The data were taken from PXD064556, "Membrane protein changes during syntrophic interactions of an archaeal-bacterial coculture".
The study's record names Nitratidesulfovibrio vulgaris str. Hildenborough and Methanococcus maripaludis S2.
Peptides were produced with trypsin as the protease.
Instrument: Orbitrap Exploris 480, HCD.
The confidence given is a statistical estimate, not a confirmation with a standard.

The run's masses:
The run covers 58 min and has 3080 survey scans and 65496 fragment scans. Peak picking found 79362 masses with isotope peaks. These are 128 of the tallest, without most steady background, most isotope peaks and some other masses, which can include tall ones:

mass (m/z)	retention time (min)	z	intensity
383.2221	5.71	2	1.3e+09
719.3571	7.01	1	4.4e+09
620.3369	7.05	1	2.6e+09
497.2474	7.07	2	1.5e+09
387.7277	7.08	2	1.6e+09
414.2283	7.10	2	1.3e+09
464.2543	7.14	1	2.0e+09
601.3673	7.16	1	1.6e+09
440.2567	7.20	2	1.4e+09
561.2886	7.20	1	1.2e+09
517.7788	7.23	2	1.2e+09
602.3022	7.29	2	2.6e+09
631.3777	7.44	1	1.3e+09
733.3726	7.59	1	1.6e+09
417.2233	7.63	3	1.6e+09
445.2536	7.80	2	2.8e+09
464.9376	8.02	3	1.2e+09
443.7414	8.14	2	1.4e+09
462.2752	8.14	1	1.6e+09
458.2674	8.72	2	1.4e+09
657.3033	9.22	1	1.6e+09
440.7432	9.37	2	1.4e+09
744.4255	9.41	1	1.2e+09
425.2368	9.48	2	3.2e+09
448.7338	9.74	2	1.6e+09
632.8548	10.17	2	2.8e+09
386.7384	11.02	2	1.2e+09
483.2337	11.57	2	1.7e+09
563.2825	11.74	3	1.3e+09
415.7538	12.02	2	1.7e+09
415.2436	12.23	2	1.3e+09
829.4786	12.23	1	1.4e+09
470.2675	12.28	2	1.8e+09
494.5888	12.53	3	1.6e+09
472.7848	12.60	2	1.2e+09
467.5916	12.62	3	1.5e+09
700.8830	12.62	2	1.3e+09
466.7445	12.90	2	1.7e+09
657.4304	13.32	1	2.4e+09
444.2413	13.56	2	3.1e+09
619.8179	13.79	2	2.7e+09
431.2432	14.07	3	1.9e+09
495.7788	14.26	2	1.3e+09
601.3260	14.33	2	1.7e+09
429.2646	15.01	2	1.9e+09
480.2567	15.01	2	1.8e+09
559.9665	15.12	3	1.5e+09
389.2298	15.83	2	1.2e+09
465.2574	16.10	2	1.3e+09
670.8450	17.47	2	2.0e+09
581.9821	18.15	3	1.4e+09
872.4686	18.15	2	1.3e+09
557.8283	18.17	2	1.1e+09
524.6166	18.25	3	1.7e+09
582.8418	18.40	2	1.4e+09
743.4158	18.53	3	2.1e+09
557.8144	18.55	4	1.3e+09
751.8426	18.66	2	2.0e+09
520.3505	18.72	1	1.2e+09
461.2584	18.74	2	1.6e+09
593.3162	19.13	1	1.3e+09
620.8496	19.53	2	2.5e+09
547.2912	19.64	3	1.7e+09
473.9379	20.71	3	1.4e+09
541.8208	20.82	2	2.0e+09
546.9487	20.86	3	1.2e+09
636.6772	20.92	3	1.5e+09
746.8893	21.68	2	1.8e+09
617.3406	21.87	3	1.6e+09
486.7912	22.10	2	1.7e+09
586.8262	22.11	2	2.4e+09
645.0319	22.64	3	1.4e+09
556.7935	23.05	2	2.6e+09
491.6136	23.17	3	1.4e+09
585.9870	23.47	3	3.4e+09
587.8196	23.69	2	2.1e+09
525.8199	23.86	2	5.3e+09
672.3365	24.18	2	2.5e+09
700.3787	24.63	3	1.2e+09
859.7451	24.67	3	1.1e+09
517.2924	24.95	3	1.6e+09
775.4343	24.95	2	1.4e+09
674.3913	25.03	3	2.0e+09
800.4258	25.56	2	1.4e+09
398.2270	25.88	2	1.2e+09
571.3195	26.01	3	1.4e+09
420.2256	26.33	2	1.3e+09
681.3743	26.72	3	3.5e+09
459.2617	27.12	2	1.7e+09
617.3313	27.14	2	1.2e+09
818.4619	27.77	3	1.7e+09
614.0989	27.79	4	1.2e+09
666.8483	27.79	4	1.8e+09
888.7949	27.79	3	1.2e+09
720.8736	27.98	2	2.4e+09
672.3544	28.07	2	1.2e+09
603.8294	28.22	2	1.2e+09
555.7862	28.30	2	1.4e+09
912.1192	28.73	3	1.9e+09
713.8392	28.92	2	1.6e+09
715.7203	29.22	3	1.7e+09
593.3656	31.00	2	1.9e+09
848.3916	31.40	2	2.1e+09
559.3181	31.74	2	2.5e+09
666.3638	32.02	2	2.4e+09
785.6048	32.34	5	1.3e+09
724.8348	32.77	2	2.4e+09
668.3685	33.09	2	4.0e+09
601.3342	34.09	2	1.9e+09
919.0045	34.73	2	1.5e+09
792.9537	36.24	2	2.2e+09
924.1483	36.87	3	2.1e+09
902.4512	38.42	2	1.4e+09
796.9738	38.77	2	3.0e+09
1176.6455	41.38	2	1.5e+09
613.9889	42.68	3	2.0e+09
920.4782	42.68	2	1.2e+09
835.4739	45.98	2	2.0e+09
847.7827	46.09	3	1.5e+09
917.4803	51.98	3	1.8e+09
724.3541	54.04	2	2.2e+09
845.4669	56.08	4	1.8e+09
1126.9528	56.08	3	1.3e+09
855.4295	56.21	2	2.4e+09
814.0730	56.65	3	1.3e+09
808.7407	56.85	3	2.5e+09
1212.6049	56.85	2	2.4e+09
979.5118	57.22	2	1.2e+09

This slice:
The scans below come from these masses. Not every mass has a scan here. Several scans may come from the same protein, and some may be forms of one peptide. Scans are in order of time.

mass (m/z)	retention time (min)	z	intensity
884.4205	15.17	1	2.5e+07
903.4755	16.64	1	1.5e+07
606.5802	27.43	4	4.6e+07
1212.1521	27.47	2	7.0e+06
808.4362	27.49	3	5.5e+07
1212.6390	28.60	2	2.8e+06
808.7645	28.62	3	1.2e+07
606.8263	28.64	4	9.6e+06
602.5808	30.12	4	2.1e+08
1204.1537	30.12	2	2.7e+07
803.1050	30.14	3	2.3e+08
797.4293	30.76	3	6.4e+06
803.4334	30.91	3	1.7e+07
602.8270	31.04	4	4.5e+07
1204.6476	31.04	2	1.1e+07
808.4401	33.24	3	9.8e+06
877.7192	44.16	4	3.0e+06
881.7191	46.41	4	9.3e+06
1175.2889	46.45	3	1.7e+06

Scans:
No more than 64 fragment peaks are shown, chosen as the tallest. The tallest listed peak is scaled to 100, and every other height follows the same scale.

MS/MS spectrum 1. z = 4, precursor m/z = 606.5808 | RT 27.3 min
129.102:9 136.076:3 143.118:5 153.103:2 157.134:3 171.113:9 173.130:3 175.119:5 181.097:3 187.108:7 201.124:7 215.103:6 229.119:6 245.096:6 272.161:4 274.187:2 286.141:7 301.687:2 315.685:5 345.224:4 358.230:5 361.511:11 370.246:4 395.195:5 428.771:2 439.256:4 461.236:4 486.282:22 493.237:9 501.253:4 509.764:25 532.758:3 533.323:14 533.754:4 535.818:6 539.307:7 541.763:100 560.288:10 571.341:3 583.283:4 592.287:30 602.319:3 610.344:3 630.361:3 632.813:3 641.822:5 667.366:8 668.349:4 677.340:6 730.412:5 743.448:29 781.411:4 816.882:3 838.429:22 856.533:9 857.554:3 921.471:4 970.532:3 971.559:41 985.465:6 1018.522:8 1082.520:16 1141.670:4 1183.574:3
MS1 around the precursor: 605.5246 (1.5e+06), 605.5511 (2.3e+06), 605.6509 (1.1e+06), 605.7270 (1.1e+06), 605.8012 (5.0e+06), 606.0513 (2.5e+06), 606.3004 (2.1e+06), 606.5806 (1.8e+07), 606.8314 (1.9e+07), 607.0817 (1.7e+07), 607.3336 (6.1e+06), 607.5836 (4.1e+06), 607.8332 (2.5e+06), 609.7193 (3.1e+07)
Ion assignments: y1 +R = 175.119, y2 +V = 274.187, y3 +A = 345.224, y5 +GH = 539.307, y6 +A = 610.344, y7 +G = 667.366, y8 +N = 781.411, y9 +G = 838.429, y10 +M[Oxidation] = 985.465, y10++ = 493.237, y11 +P = 1082.520, y11++ = 541.763, y11+++ = 361.511, y12 +T = 1183.574, y12++ = 592.287, y12+++ = 395.195, y13++ +V = 641.822, y14++ +A = 677.340, b4 = 370.246, b6 +YP = 630.361, b6++ = 315.685, b7 +L = 743.448, b8 +I = 856.533, b8++ = 428.771, b9 +D = 971.559, b9++ = 486.282, b10++ +V = 535.818, b11 +A = 1141.670, b11++ = 571.341, y10-CH4SO = 921.471, y10-CH4SO++ = 461.236, y11-CH4SO++ = 509.764, y12-CH4SO++ = 560.288, y12-H2O++ = 583.283, y13-H2O++ = 632.813, y20-H2O++ = 1018.522, precursor-NH3++++ = 602.319, int. GI-CO = 143.118, int. GI = 171.113, int. VT-CO = 173.130, int. DV-CO = 187.108, int. VT = 201.124, int. DV = 215.103, int. ID = 229.119, int. PM[Oxidation] = 245.096, int. AVT = 272.161, int. DVA = 286.141, int. PLID = 439.256, immonium Y = 136.076
Top candidate: AGIKYPLIDVAVTPM[Oxidation]GNGAGHAVR
Chance of being right: 0.99
From: Tetrahydromethanopterin S-methyltransferase subunit H (mtrH, Q6LWY7)

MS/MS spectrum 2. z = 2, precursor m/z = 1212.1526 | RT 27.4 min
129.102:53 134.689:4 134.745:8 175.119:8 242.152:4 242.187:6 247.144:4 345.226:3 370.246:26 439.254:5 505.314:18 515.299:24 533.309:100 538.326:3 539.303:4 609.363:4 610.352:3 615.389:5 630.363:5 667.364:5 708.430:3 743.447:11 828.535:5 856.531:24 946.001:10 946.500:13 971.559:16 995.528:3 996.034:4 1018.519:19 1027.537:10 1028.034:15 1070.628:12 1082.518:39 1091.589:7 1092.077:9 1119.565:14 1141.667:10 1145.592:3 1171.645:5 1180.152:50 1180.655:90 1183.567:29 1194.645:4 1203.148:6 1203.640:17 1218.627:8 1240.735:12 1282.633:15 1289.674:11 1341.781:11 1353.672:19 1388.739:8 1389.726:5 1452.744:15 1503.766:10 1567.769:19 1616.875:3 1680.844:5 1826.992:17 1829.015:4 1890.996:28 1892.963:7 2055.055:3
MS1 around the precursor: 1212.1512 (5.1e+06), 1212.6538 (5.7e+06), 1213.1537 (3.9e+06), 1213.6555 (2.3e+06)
The same neutral mass as scan 1, at another charge and at about the same time. Recurring here: scan 1's b9, b11, y1, y3, y5, y7, y11 and y12.
Ion assignments: y1 +R = 175.119, y3 +AV = 345.226, y5 +GH = 539.303, y7 +GA = 667.364, y11 = 1082.518, y12 +T = 1183.567, y13 +V = 1282.633, y14 +A = 1353.672, y15 +V = 1452.744, y16 +D = 1567.769, y17 +I = 1680.844, y19 +PL = 1890.996, y19++ = 946.001, y20++ +Y = 1027.537, b3 +AGI = 242.152, b4 +K = 370.246, b5 +Y = 533.309, b6 +P = 630.363, b7 +L = 743.447, b8 +I = 856.531, b9 +D = 971.559, b10 +V = 1070.628, b11 +A = 1141.667, b12 +V = 1240.735, b13 +T = 1341.781, y12-CH4SO = 1119.565, y14-CH4SO = 1289.674, y15-CH4SO = 1388.739, y16-CH4SO = 1503.766, y19-CH4SO = 1826.992, y20-CH4SO++ = 995.528, y20-H2O++ = 1018.519, b5-H2O = 515.299, a5 = 505.314, a8 = 828.535, precursor-CH4SO++ = 1180.152, precursor-H2O++ = 1203.148, precursor-NH3++ = 1203.640, int. IK = 242.187, int. PLID = 439.254, int. PLIDV = 538.326, int. PLIDVA = 609.363, y19++ iso1 = 946.500, y20-CH4SO++ iso1 = 996.034, y20++ iso1 = 1028.034, precursor-CH4SO++ iso1 = 1180.655
Top candidate: AGIKYPLIDVAVTPM[Oxidation]GNGAGHAVR
Chance of being right: 0.99
From: Tetrahydromethanopterin S-methyltransferase subunit H (mtrH, Q6LWY7)

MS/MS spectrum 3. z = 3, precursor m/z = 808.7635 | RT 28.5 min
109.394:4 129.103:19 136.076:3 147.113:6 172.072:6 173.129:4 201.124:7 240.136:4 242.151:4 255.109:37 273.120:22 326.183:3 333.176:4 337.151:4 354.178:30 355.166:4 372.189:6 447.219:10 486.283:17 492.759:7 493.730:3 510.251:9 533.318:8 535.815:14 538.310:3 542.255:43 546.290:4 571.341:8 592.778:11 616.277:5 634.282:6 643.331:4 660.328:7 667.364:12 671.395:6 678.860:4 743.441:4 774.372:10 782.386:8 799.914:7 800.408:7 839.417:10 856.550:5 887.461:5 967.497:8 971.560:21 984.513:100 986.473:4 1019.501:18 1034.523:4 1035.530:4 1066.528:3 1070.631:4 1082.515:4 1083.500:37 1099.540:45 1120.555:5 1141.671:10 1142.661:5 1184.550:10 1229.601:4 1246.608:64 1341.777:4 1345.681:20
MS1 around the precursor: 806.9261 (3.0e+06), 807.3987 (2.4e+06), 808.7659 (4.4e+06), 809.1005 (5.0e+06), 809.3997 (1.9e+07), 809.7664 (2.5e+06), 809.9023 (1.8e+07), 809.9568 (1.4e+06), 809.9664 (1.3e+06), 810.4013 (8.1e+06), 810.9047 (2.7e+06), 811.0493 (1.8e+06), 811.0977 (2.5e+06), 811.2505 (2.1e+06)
Compared with scan 1, the neutral mass is about 0.97 Da heavier. Recurring here: scan 1's b7, b9, b9++, b10++, b11, b11++ and y7. Moved by the same mass, divided by the ion's charge: scan 1's y8 to 782.386, y9 to 839.417, y10++ to 493.730, y11 to 1083.500, y11++ to 542.255.
Ion assignments: y7 = 667.364, y8 +N[Deamidated] = 782.386, y9 +G = 839.417, y10++ +M[Oxidation] = 493.730, y11 +P = 1083.500, y11++ = 542.255, y12 +T = 1184.550, y12++ = 592.778, b3 +AGI = 242.151, b5 +KY = 533.318, b7 +PL = 743.441, b9 +ID = 971.560, b9++ = 486.283, b10 +V = 1070.631, b10++ = 535.815, b11 +A = 1141.671, b11++ = 571.341, b13 +VT = 1341.777, b13++ = 671.395, y12-CH4SO = 1120.555, y20-NH3++ = 1019.501, immonium Y = 136.076
Top candidate: AGIKYPLIDVAVTPM[Oxidation]GN[Deamidated]GAGHAVR
Chance of being right: 0.95
From: Tetrahydromethanopterin S-methyltransferase subunit H (mtrH, Q6LWY7)

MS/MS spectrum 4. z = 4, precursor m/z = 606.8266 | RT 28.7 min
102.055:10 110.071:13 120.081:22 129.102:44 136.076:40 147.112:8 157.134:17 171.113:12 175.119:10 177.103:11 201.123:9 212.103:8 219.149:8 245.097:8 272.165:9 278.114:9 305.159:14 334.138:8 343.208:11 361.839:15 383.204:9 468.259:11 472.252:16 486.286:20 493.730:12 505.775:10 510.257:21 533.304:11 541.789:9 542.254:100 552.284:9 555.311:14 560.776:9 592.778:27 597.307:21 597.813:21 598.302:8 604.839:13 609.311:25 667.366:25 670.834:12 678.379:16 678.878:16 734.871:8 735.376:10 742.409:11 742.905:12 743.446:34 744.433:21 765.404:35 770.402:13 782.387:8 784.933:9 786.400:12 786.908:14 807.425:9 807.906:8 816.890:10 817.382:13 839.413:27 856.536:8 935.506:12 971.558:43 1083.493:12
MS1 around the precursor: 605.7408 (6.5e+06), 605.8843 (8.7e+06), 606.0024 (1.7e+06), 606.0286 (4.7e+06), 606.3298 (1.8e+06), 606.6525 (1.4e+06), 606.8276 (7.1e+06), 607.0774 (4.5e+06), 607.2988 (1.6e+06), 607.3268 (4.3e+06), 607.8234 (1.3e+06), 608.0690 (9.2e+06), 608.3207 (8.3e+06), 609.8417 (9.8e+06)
Same neutral mass as scan 3, at another charge and at about the same time. The peaks in common include that scan's b9++, y7, y8, y9, y10++, y11, y11++ and y12++.
Ion assignments: y1 +R = 175.119, y7 = 667.366, y8 +N[Deamidated] = 782.387, y9 +G = 839.413, y10++ +M[Oxidation] = 493.730, y11 +P = 1083.493, y11++ = 542.254, y11+++ = 361.839, y12++ +T = 592.778, b5 = 533.304, b7 +PL = 743.446, b8 +I = 856.536, b9 +D = 971.558, b9++ = 486.286, y11-CH4SO++ = 510.257, y12-CH4SO++ = 560.776, b15-NH3++ = 784.933, immonium H = 110.071, immonium Y = 136.076
Top candidate: AGIKYPLIDVAVTPM[Oxidation]GN[Deamidated]GAGHAVR
Chance of being right: 0.85
From: Tetrahydromethanopterin S-methyltransferase subunit H (mtrH, Q6LWY7)

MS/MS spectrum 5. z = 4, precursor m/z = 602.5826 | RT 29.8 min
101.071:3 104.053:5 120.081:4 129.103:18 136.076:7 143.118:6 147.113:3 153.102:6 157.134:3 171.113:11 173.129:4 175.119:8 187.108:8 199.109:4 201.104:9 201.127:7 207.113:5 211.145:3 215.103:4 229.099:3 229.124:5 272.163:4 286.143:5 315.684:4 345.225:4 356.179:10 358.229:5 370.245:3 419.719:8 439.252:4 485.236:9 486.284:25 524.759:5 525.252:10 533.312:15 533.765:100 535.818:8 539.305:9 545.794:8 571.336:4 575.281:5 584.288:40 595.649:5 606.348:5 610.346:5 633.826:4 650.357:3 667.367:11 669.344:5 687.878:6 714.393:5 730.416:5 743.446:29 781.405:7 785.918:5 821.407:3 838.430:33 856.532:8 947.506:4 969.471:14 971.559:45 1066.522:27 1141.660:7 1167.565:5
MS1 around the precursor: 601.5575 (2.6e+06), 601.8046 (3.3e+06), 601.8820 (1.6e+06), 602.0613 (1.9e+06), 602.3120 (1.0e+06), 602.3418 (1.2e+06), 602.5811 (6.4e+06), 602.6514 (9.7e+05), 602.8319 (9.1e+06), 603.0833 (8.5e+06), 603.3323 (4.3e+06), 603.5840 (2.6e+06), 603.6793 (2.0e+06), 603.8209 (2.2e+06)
Compared with scan 2, this peptide measures about 15.99 Da lighter. Recurring here: that scan's b7, b8, b9, b11, y1, y3, y5 and y7. Moved by the same mass: that scan's y11 to 1066.522, y12 to 1167.565.
Ion assignments: y1 +R = 175.119, y3 +AV = 345.225, y5 +GH = 539.305, y6 +A = 610.346, y7 +G = 667.367, y8 +N = 781.405, y9 +G = 838.430, y9++ = 419.719, y10 +M = 969.471, y10++ = 485.236, y11 +P = 1066.522, y11++ = 533.765, y11+++ = 356.179, y12 +T = 1167.565, y12++ = 584.288, y13++ +V = 633.826, y14++ +A = 669.344, b4 = 370.245, b5 +Y = 533.312, b6++ +P = 315.684, b7 +L = 743.446, b8 +I = 856.532, b9 +D = 971.559, b9++ = 486.284, b10++ +V = 535.818, b11 +A = 1141.660, b11++ = 571.336, y9-NH3 = 821.407, y11-NH3++ = 525.252, y12-H2O++ = 575.281, a2 = 101.071, int. GI-CO = 143.118, int. GI = 171.113, int. DV-CO = 187.108, int. TP = 199.109, int. PL = 211.145, int. DV = 215.103, int. PM = 229.099, int. AVT = 272.163, int. PLID = 439.252, immonium M = 104.053, immonium Y = 136.076
Top candidate: AGIKYPLIDVAVTPMGNGAGHAVR
Chance of being right: 0.99
From: Tetrahydromethanopterin S-methyltransferase subunit H (mtrH, Q6LWY7)

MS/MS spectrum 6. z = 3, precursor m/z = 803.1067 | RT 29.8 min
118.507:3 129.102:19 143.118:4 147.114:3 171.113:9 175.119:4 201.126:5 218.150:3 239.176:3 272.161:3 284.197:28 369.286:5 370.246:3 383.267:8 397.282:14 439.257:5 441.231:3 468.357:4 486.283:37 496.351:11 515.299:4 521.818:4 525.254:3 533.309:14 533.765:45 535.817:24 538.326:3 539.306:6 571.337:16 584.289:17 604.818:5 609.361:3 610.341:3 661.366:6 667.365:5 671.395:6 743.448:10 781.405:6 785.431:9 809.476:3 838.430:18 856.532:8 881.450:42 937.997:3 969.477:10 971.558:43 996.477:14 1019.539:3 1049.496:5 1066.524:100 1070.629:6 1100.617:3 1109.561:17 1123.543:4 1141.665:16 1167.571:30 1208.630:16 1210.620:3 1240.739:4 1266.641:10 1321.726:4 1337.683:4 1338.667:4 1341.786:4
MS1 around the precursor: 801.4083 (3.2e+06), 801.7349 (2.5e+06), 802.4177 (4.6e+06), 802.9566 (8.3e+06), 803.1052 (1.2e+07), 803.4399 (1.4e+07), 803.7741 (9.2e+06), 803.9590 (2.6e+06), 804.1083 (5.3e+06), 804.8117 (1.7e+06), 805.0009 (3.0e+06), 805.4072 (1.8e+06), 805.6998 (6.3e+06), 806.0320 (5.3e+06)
The same neutral mass as scan 5, in a different charge state and at about the same time. The peaks in common include scan 5's y7, y8, y9, y10, y11, y11++, y12 and y12++.
Ion assignments: y1 +R = 175.119, y5 = 539.306, y6 +A = 610.341, y7 +G = 667.365, y8 +N = 781.405, y9 +G = 838.430, y10 +M = 969.477, y11 +P = 1066.524, y11++ = 533.765, y12 +T = 1167.571, y12++ = 584.289, y13 +V = 1266.641, y14 +A = 1337.683, y19++ = 937.997, y20++ +Y = 1019.539, b4 = 370.246, b5 +Y = 533.309, b7 +PL = 743.448, b8 +I = 856.532, b9 +D = 971.558, b9++ = 486.283, b10 +V = 1070.629, b10++ = 535.817, b11 +A = 1141.665, b11++ = 571.337, b12 +V = 1240.739, b13 +T = 1341.786, b13++ = 671.395, y11-NH3 = 1049.496, y11-NH3++ = 525.254, b5-H2O = 515.299, int. VT = 201.126, int. AVT = 272.161, int. PLID = 439.257, int. PLIDV = 538.326, int. PLIDVA = 609.361
Top candidate: AGIKYPLIDVAVTPMGNGAGHAVR
Chance of being right: 0.99
From: Tetrahydromethanopterin S-methyltransferase subunit H (mtrH, Q6LWY7)
Apparently also in the isolation window: GLLIVLDPHNSEVAK (2+), giving y1 = 147.114, b2 = 171.113, y2 = 218.150, b3 = 284.197, b4 = 397.282, b5 = 496.351, y8 = 881.450, y9 = 996.477, y10 = 1109.561, y11 = 1208.630

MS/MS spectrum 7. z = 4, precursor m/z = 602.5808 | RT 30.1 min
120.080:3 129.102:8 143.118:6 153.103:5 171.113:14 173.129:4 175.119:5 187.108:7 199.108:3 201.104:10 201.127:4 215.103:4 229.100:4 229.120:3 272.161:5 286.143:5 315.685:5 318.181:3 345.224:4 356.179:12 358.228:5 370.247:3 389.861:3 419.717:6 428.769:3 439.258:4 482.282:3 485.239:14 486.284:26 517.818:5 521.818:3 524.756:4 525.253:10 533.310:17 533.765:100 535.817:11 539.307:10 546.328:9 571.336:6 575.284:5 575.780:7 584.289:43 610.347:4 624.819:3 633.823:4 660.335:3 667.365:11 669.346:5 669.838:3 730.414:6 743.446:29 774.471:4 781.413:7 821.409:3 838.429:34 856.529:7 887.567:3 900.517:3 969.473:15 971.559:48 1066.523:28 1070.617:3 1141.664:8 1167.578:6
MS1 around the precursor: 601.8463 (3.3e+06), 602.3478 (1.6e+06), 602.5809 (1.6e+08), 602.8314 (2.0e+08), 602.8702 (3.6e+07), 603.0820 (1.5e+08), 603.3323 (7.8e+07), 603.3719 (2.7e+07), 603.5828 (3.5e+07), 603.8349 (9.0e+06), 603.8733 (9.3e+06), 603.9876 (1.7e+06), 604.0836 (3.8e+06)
Same neutral mass as scan 6, in a different charge state and at about the same time. Shared peaks include that scan's y7, y8, y9, y10, y11, y11++, y12 and y12++.
Ion assignments: y1 +R = 175.119, y3 +AV = 345.224, y4 +H = 482.282, y5 +G = 539.307, y6 +A = 610.347, y7 +G = 667.365, y8 +N = 781.413, y9 +G = 838.429, y9++ = 419.717, y10 +M = 969.473, y10++ = 485.239, y11 +P = 1066.523, y11++ = 533.765, y11+++ = 356.179, y12 +T = 1167.578, y12++ = 584.289, y12+++ = 389.861, y13++ +V = 633.823, y14++ +A = 669.346, b4 = 370.247, b5 +Y = 533.310, b6++ +P = 315.685, b7 +L = 743.446, b8 +I = 856.529, b8++ = 428.769, b9 +D = 971.559, b9++ = 486.284, b10 +V = 1070.617, b10++ = 535.817, b11 +A = 1141.664, b11++ = 571.336, y9-NH3 = 821.409, y11-NH3++ = 525.253, y12-H2O++ = 575.284, y12-NH3++ = 575.780, y13-H2O++ = 624.819, y14-H2O++ = 660.335, int. GI-CO = 143.118, int. GI = 171.113, int. DV-CO = 187.108, int. TP = 199.108, int. PM-CO = 201.104, int. DV = 215.103, int. PM = 229.100, int. ID = 229.120, int. AVT = 272.161, int. DVA = 286.143, int. PLID = 439.258
Top candidate: AGIKYPLIDVAVTPMGNGAGHAVR
Chance of being right: 0.99
From: Tetrahydromethanopterin S-methyltransferase subunit H (mtrH, Q6LWY7)

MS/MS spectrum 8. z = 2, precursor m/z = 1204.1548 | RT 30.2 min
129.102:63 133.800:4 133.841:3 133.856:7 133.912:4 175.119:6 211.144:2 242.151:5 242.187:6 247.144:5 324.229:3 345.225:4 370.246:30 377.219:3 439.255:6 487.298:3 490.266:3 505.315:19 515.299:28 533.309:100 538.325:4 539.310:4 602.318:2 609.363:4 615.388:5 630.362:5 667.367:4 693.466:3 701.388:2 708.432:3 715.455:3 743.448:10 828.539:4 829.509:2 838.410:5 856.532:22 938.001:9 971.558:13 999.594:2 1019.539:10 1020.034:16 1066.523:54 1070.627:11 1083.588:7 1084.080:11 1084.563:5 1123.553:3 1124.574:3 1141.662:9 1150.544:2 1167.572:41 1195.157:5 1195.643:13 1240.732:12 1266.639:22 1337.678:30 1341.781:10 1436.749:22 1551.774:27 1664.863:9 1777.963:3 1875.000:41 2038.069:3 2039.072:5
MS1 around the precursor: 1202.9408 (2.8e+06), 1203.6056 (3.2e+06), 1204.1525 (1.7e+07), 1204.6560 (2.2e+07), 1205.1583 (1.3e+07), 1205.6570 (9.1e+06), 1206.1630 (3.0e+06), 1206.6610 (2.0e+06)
The same neutral mass as scan 7, at another charge and at about the same time. Recurring here: that scan's b10, b11, y1, y3, y5, y7, y11 and y12.
Ion assignments: y1 +R = 175.119, y3 +AV = 345.225, y5 +GH = 539.310, y7 +GA = 667.367, y11 = 1066.523, y12 +T = 1167.572, y13 +V = 1266.639, y14 +A = 1337.678, y15 +V = 1436.749, y16 +D = 1551.774, y17 +I = 1664.863, y19 +PL = 1875.000, y19++ = 938.001, y20 +Y = 2038.069, y20++ = 1019.539, y21++ +K = 1083.588, b3 +AGI = 242.151, b4 +K = 370.246, b5 +Y = 533.309, b6 +P = 630.362, b7 +L = 743.448, b8 +I = 856.532, b9 +D = 971.558, b10 +V = 1070.627, b11 +A = 1141.662, b12 +V = 1240.732, b13 +T = 1341.781, y12-NH3 = 1150.544, b5-H2O = 515.299, a5 = 505.315, a7 = 715.455, a8 = 828.539, precursor-H2O++ = 1195.157, precursor-NH3++ = 1195.643, int. PL = 211.144, int. IK = 242.187, int. PLI = 324.229, int. PLID = 439.255, int. PLIDV = 538.325, int. PLIDVA = 609.363, y20++ iso1 = 1020.034, y20 iso1 = 2039.072
Top candidate: AGIKYPLIDVAVTPMGNGAGHAVR
Chance of being right: 0.99
From: Tetrahydromethanopterin S-methyltransferase subunit H (mtrH, Q6LWY7)

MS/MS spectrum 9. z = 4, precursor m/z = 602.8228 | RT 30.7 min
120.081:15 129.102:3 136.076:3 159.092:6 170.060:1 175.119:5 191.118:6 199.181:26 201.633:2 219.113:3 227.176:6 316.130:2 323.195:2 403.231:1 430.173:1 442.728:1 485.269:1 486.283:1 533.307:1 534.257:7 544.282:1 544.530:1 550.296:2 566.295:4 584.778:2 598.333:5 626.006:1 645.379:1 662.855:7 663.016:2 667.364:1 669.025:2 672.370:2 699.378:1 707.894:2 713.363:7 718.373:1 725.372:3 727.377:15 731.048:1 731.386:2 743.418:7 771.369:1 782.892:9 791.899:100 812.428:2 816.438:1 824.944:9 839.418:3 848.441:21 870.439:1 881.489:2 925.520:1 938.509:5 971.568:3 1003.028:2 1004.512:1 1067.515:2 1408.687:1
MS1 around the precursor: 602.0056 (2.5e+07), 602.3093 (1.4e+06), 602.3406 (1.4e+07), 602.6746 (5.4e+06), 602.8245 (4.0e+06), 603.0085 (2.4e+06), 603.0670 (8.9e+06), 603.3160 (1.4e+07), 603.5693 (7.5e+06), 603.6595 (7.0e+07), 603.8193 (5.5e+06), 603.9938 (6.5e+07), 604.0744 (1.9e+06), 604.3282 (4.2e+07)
Relative to scan 5, the neutral mass is about 0.96 Da heavier. Recurring here: that scan's b5, b9, b9++, y1 and y7. Moved by the same mass, divided by the ion's charge: that scan's y11++ to 534.257, y12++ to 584.778.
Ion assignments: y1 +R = 175.119, y7 = 667.364, y9 +GN[Deamidated] = 839.418, y11 +PM = 1067.515, y11++ = 534.257, y12++ +T = 584.778, y19++ = 938.509, y19+++ = 626.006, b5 = 533.307, b9 = 971.568, b9++ = 486.283, precursor-H2O++++ = 598.333, immonium Y = 136.076
Top candidate: AGIKYPLIDVAVTPMGN[Deamidated]GAGHAVR
Chance of being right: 0.75
From: Tetrahydromethanopterin S-methyltransferase subunit H (mtrH, Q6LWY7), if the peptide is right

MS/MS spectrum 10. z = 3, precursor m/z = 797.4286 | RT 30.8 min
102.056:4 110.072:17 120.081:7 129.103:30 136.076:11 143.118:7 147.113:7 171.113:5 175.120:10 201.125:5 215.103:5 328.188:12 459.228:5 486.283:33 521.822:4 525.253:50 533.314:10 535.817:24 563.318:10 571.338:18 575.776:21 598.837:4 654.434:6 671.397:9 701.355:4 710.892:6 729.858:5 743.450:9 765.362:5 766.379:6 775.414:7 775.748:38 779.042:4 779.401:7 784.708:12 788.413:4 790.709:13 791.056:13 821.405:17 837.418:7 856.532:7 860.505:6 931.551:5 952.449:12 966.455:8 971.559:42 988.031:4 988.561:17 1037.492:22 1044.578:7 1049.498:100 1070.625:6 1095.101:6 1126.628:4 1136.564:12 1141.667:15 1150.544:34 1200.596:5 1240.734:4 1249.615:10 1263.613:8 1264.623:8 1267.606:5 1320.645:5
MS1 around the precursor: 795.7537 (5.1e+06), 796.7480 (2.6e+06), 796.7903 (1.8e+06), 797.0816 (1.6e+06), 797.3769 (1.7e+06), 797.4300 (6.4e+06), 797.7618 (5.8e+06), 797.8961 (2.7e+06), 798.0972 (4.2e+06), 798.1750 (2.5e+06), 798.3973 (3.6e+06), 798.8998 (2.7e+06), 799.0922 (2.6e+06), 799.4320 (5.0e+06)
Ion assignments: y1 +R = 175.120, y9 = 821.405, y10 +M = 952.449, y11 +P = 1049.498, y11++ = 525.253, y12 +T = 1150.544, y12++ = 575.776, y13 +V = 1249.615, y14 +A = 1320.645, b5 = 533.314, b7 +PL = 743.450, b8 +I = 856.532, b9 +D = 971.559, b9++ = 486.283, b10 +V = 1070.625, b10++ = 535.817, b11 +A = 1141.667, b11++ = 571.338, b12 +V = 1240.734, b13++ +T = 671.397, y15-H2O++ = 701.355, int. GI-CO = 143.118, int. GI = 171.113, int. VT = 201.125, int. DV = 215.103, int. IDV = 328.188, immonium H = 110.072, immonium Y = 136.076
Top candidate: AGIKYPLIDVAVTPMGN[Ammonia-loss]GAGHAVR
Chance of being right: 0.35
From: Tetrahydromethanopterin S-methyltransferase subunit H (mtrH, Q6LWY7), if the peptide is right

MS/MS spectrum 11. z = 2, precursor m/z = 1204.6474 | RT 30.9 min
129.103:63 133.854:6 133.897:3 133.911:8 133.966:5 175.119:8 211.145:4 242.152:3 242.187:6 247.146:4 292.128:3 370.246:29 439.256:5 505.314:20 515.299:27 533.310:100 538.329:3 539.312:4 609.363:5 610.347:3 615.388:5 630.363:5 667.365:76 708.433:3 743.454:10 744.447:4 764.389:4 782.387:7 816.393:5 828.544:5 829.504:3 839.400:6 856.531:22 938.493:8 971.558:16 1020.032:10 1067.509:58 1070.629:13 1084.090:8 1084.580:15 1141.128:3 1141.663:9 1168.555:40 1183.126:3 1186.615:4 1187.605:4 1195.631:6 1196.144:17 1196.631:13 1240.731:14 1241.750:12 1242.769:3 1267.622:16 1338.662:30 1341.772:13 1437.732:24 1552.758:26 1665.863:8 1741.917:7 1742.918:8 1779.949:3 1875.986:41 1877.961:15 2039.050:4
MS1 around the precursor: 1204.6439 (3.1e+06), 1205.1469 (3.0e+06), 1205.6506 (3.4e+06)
Relative to scan 5, this peptide measures about 0.98 Da heavier. Shared peaks include that scan's b7, b8, b9, b11, y1, y5, y6 and y7. Shifted by that mass: that scan's y8 to 782.387, y11 to 1067.509, y12 to 1168.555.
Ion assignments: y1 +R = 175.119, y5 = 539.312, y6 +A = 610.347, y7 +G = 667.365, y8 +N[Deamidated] = 782.387, y11 +PMG = 1067.509, y12 +T = 1168.555, y13 +V = 1267.622, y14 +A = 1338.662, y15 +V = 1437.732, y16 +D = 1552.758, y17 +I = 1665.863, y19 +PL = 1875.986, y19++ = 938.493, y20 +Y = 2039.050, y20++ = 1020.032, b3 +AGI = 242.152, b4 +K = 370.246, b5 +Y = 533.310, b6 +P = 630.363, b7 +L = 743.454, b8 +I = 856.531, b9 +D = 971.558, b10 +V = 1070.629, b11 +A = 1141.663, b12 +V = 1240.731, b13 +T = 1341.772, b17 = 1741.917, b5-H2O = 515.299, a5 = 505.314, precursor-H2O++ = 1195.631, precursor-NH3++ = 1196.144, int. PL = 211.145, int. IK = 242.187, int. PLID = 439.256, int. PLIDV = 538.329, int. PLIDVA = 609.363, b17 iso1 = 1742.918
Top candidate: AGIKYPLIDVAVTPMGN[Deamidated]GAGHAVR
Chance of being right: 0.99
From: Tetrahydromethanopterin S-methyltransferase subunit H (mtrH, Q6LWY7)

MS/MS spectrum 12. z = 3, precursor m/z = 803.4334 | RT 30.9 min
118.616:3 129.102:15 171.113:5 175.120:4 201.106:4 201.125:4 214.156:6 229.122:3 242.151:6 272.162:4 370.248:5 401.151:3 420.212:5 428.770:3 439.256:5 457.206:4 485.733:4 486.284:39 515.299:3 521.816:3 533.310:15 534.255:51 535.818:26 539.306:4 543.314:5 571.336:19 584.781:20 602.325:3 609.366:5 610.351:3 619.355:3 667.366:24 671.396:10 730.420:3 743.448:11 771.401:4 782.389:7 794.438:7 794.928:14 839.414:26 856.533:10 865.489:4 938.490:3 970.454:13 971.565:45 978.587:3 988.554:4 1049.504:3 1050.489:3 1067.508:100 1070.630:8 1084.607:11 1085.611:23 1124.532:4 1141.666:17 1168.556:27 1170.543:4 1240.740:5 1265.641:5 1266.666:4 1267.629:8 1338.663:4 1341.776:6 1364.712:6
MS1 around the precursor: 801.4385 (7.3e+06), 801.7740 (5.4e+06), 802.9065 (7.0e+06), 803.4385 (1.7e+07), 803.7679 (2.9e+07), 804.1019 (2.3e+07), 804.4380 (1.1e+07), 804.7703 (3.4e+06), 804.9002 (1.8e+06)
The same neutral mass as scan 11, in a different charge state and at about the same time. The peaks in common include that scan's y6, y7, y8, y11, y12, y13, y14 and y19++.
Ion assignments: y1 +R = 175.120, y5 = 539.306, y6 +A = 610.351, y7 +G = 667.366, y8 +N[Deamidated] = 782.389, y9 +G = 839.414, y9++ = 420.212, y10 +M = 970.454, y10++ = 485.733, y11 +P = 1067.508, y11++ = 534.255, y12 +T = 1168.556, y12++ = 584.781, y13 +V = 1267.629, y14 +A = 1338.663, y19++ = 938.490, b3 +AGI = 242.151, b4 +K = 370.248, b5 +Y = 533.310, b7 +PL = 743.448, b8 +I = 856.533, b8++ = 428.770, b9 +D = 971.565, b9++ = 486.284, b10 +V = 1070.630, b10++ = 535.818, b11 +A = 1141.666, b11++ = 571.336, b12 +V = 1240.740, b13 +T = 1341.776, b13++ = 671.396, y11-NH3 = 1050.489, b5-H2O = 515.299, a3 = 214.156, int. GI = 171.113, int. VT = 201.125, int. ID = 229.122, int. AVT = 272.162, int. PMGN[Deamidated] = 401.151, int. PLID = 439.256, int. PLIDVA = 609.366
Top candidate: AGIKYPLIDVAVTPMGN[Deamidated]GAGHAVR
Chance of being right: 0.99
From: Tetrahydromethanopterin S-methyltransferase subunit H (mtrH, Q6LWY7)

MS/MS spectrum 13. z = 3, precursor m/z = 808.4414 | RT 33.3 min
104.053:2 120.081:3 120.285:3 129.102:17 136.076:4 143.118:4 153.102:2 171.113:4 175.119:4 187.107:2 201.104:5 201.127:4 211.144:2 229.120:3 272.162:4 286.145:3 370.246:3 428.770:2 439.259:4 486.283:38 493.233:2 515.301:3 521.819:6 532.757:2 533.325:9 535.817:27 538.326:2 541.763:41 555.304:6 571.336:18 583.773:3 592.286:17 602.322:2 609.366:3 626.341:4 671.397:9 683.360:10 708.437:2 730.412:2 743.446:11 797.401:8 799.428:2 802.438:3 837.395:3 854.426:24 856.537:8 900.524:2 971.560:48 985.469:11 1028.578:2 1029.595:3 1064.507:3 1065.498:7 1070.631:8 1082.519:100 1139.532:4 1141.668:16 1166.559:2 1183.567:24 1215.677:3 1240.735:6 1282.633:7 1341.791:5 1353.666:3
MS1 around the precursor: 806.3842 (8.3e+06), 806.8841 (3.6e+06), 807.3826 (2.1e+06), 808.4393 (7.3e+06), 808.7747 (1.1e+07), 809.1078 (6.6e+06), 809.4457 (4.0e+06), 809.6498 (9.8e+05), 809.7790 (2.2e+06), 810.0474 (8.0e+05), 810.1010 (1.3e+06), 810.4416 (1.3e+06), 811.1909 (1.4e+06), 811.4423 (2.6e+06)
The same neutral mass as scan 1, at another charge, but 6 min later. A modification may sit on another residue here, which would move the fragments between the two sites. Shared peaks include scan 1's b11++, y1, y10, y10++, y11, y11++, y12 and y12++.
Ion assignments: y1 +R = 175.119, y5 = 555.304, y6 +A = 626.341, y7 +G = 683.360, y8 +N = 797.401, y9 +G = 854.426, y10 +M = 985.469, y10++ = 493.233, y11 +P = 1082.519, y11++ = 541.763, y12 +T = 1183.567, y12++ = 592.286, y13 +V = 1282.633, y14 +A = 1353.666, b4 = 370.246, b7 +YPL = 743.446, b8 +I = 856.537, b8++ = 428.770, b9 +D = 971.560, b9++ = 486.283, b10 +V = 1070.631, b10++ = 535.817, b11 +A = 1141.668, b11++ = 571.336, b12 +V = 1240.735, b13 +T = 1341.791, b13++ = 671.397, y9-NH3 = 837.395, y11-NH3 = 1065.498, y12-NH3++ = 583.773, b5-H2O = 515.301, precursor-H2O+++ = 802.438, int. GI-CO = 143.118, int. GI = 171.113, int. PL = 211.144, int. ID = 229.120, int. AVT = 272.162, int. PLID = 439.259, int. PLIDV = 538.326, int. PLIDVA = 609.366, immonium M = 104.053, immonium Y = 136.076
Top candidate: AGIKYPLIDVAVTPMGNGAGH[Oxidation]AVR
Chance of being right: 0.99
From: Tetrahydromethanopterin S-methyltransferase subunit H (mtrH, Q6LWY7)

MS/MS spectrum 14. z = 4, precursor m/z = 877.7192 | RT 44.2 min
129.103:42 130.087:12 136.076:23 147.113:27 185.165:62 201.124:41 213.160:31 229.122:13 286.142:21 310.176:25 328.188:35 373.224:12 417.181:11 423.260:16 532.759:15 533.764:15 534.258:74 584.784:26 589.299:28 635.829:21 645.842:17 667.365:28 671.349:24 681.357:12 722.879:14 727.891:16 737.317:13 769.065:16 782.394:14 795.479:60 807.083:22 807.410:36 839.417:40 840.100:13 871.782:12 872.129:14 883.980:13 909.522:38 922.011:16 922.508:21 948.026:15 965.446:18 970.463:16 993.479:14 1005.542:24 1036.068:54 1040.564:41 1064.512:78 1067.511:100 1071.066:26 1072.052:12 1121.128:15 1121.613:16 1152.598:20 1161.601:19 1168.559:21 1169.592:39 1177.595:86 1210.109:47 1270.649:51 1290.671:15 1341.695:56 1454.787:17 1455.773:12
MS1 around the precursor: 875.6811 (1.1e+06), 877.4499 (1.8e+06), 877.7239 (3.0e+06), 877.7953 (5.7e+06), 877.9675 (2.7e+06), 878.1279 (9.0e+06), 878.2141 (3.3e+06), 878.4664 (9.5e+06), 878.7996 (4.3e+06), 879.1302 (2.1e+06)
Relative to scan 11, the neutral mass is about 1099.57 Da heavier. Shared peaks include that scan's y7, y8, y11 and y12. Shifted by that mass: that scan's b3 to 1341.695 (b13 here).
Ion assignments: y7 = 667.365, y8 +N[Deamidated] = 782.394, y9 +G = 839.417, y10 +M = 970.463, y11 +P = 1067.511, y11++ = 534.258, y12 +T = 1168.559, y12++ = 584.784, b2 +DI = 229.122, b3 +G = 286.142, b4 +M = 417.181, b13 = 1341.695, b17++ = 922.011, b19++ +ID = 1036.068, b21++ +VA = 1121.128, a2 = 201.124, int. IDV = 328.188, immonium Y = 136.076, b17++ iso1 = 922.508
Top candidate: DIGMLELAEKAGIKYPLIDVAVTPMGN[Deamidated]GAGHAVR
Chance of being right: 0.90
From: Tetrahydromethanopterin S-methyltransferase subunit H (mtrH, Q6LWY7)

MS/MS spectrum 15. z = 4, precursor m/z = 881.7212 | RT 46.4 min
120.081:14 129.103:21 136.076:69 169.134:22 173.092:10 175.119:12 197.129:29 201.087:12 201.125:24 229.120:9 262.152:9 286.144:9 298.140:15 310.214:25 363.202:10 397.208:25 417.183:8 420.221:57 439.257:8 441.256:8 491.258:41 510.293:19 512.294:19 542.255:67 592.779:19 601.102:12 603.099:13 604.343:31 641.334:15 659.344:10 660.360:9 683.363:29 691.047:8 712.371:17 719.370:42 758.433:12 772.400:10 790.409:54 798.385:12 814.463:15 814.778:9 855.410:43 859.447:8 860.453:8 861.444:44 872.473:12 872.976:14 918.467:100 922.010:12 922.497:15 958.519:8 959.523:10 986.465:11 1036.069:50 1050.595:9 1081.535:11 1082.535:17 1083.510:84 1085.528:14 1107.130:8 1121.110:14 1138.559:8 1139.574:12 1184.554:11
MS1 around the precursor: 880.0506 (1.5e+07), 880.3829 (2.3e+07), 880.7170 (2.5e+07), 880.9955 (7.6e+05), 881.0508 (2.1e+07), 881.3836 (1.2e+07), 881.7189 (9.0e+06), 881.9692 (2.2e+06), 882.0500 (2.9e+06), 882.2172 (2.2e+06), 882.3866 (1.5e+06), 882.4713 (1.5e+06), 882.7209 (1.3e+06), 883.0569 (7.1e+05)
Compared with scan 14, this peptide measures about 16.01 Da heavier. Shared peaks include scan 14's b2, b3, b4, b17++, b19++ and b21++. Shifted by that mass: scan 14's y7 to 683.363, y8 to 798.385, y9 to 855.410, y10 to 986.465, y11 to 1083.510.
Ion assignments: y1 +R = 175.119, y7 = 683.363, y8 +N[Deamidated] = 798.385, y9 +G = 855.410, y10 +M = 986.465, y11 +P = 1083.510, y11++ = 542.255, y12 +T = 1184.554, y12++ = 592.779, b2 +DI = 229.120, b3 +G = 286.144, b4 +M = 417.183, b7 +LEL = 772.400, b17++ = 922.010, b19++ +ID = 1036.069, b19+++ = 691.047, b21++ +VA = 1121.110, b23+++ +VT = 814.463, a2 = 201.125, int. PLID = 439.257, immonium Y = 136.076
Top candidate: DIGMLELAEKAGIKYPLIDVAVTPMGN[Deamidated]GAGH[Oxidation]AVR
Chance of being right: 0.90
From: Tetrahydromethanopterin S-methyltransferase subunit H (mtrH, Q6LWY7)

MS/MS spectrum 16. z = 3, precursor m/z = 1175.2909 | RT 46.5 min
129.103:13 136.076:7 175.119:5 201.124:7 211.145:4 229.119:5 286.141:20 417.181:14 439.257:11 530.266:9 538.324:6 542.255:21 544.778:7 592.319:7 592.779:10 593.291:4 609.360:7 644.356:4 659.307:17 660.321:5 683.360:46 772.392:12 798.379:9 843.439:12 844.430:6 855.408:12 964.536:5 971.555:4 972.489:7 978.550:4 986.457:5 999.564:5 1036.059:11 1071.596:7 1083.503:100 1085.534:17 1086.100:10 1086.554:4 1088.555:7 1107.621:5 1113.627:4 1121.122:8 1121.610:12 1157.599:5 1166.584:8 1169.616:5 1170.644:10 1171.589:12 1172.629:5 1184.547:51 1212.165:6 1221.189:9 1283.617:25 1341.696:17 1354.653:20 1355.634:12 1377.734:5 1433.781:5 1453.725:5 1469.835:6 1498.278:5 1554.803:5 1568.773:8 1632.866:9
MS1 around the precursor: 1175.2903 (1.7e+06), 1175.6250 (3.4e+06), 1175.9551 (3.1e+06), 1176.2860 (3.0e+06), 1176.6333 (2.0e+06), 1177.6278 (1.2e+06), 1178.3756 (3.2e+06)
Same neutral mass as scan 15, at another charge and at about the same time. The peaks in common include scan 15's y7, y8, y9, y10, y11, y11++, y12 and y12++.
Ion assignments: y1 +R = 175.119, y7 = 683.360, y8 +N[Deamidated] = 798.379, y9 +G = 855.408, y10 +M = 986.457, y11 +P = 1083.503, y11++ = 542.255, y12 +T = 1184.547, y12++ = 592.779, y13 +V = 1283.617, y14 +A = 1354.653, y15 +V = 1453.725, b2 +DI = 229.119, b3 +G = 286.141, b4 +M = 417.181, b5 +L = 530.266, b6 +E = 659.307, b7 +L = 772.392, b15 = 1632.866, b18++ +PLI = 978.550, b19++ +D = 1036.059, b21++ +VA = 1121.122, b22++ +V = 1170.644, b23-H2O++ = 1212.165, a2 = 201.124, precursor-NH3+++ = 1169.616, int. PL = 211.145, int. PLID = 439.257, int. PLIDV = 538.324, int. PLIDVA = 609.360, immonium Y = 136.076
Top candidate: DIGMLELAEKAGIKYPLIDVAVTPMGN[Deamidated]GAGH[Oxidation]AVR
Chance of being right: 0.99
From: Tetrahydromethanopterin S-methyltransferase subunit H (mtrH, Q6LWY7)

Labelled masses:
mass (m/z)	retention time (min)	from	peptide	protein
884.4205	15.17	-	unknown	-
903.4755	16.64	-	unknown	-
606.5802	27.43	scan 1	AGIKYPLIDVAVTPM[Oxidation]GNGAGHAVR	mtrH
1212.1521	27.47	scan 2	AGIKYPLIDVAVTPM[Oxidation]GNGAGHAVR	mtrH
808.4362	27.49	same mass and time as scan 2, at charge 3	AGIKYPLIDVAVTPM[Oxidation]GNGAGHAVR	mtrH
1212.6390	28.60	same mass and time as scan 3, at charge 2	AGIKYPLIDVAVTPM[Oxidation]GN[Deamidated]GAGHAVR	mtrH
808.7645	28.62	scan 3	AGIKYPLIDVAVTPM[Oxidation]GN[Deamidated]GAGHAVR	mtrH
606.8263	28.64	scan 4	AGIKYPLIDVAVTPM[Oxidation]GN[Deamidated]GAGHAVR	mtrH
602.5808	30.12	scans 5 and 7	AGIKYPLIDVAVTPMGNGAGHAVR	mtrH
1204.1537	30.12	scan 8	AGIKYPLIDVAVTPMGNGAGHAVR	mtrH
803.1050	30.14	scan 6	AGIKYPLIDVAVTPMGNGAGHAVR	mtrH
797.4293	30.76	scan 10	AGIKYPLIDVAVTPMGN[Ammonia-loss]GAGHAVR (only a guess)	mtrH, if the peptide is right
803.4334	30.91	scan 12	AGIKYPLIDVAVTPMGN[Deamidated]GAGHAVR	mtrH
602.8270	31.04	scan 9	AGIKYPLIDVAVTPMGN[Deamidated]GAGHAVR (uncertain)	mtrH, if the peptide is right
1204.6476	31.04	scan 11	AGIKYPLIDVAVTPMGN[Deamidated]GAGHAVR	mtrH
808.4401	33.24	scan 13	AGIKYPLIDVAVTPMGNGAGH[Oxidation]AVR	mtrH
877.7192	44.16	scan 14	DIGMLELAEKAGIKYPLIDVAVTPMGN[Deamidated]GAGHAVR	mtrH
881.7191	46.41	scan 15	DIGMLELAEKAGIKYPLIDVAVTPMGN[Deamidated]GAGH[Oxidation]AVR	mtrH
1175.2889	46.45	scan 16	DIGMLELAEKAGIKYPLIDVAVTPMGN[Deamidated]GAGH[Oxidation]AVR	mtrH

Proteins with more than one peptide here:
- Scans 1, 2, 3, 4, 5, 6, 7, 8, 11, 12, 13, 14, 15 and 16: 2 peptides of Tetrahydromethanopterin S-methyltransferase subunit H (mtrH, Q6LWY7). These scans cover residues 177-210 of its 319 residues. Scans 9 and 10 may belong here too.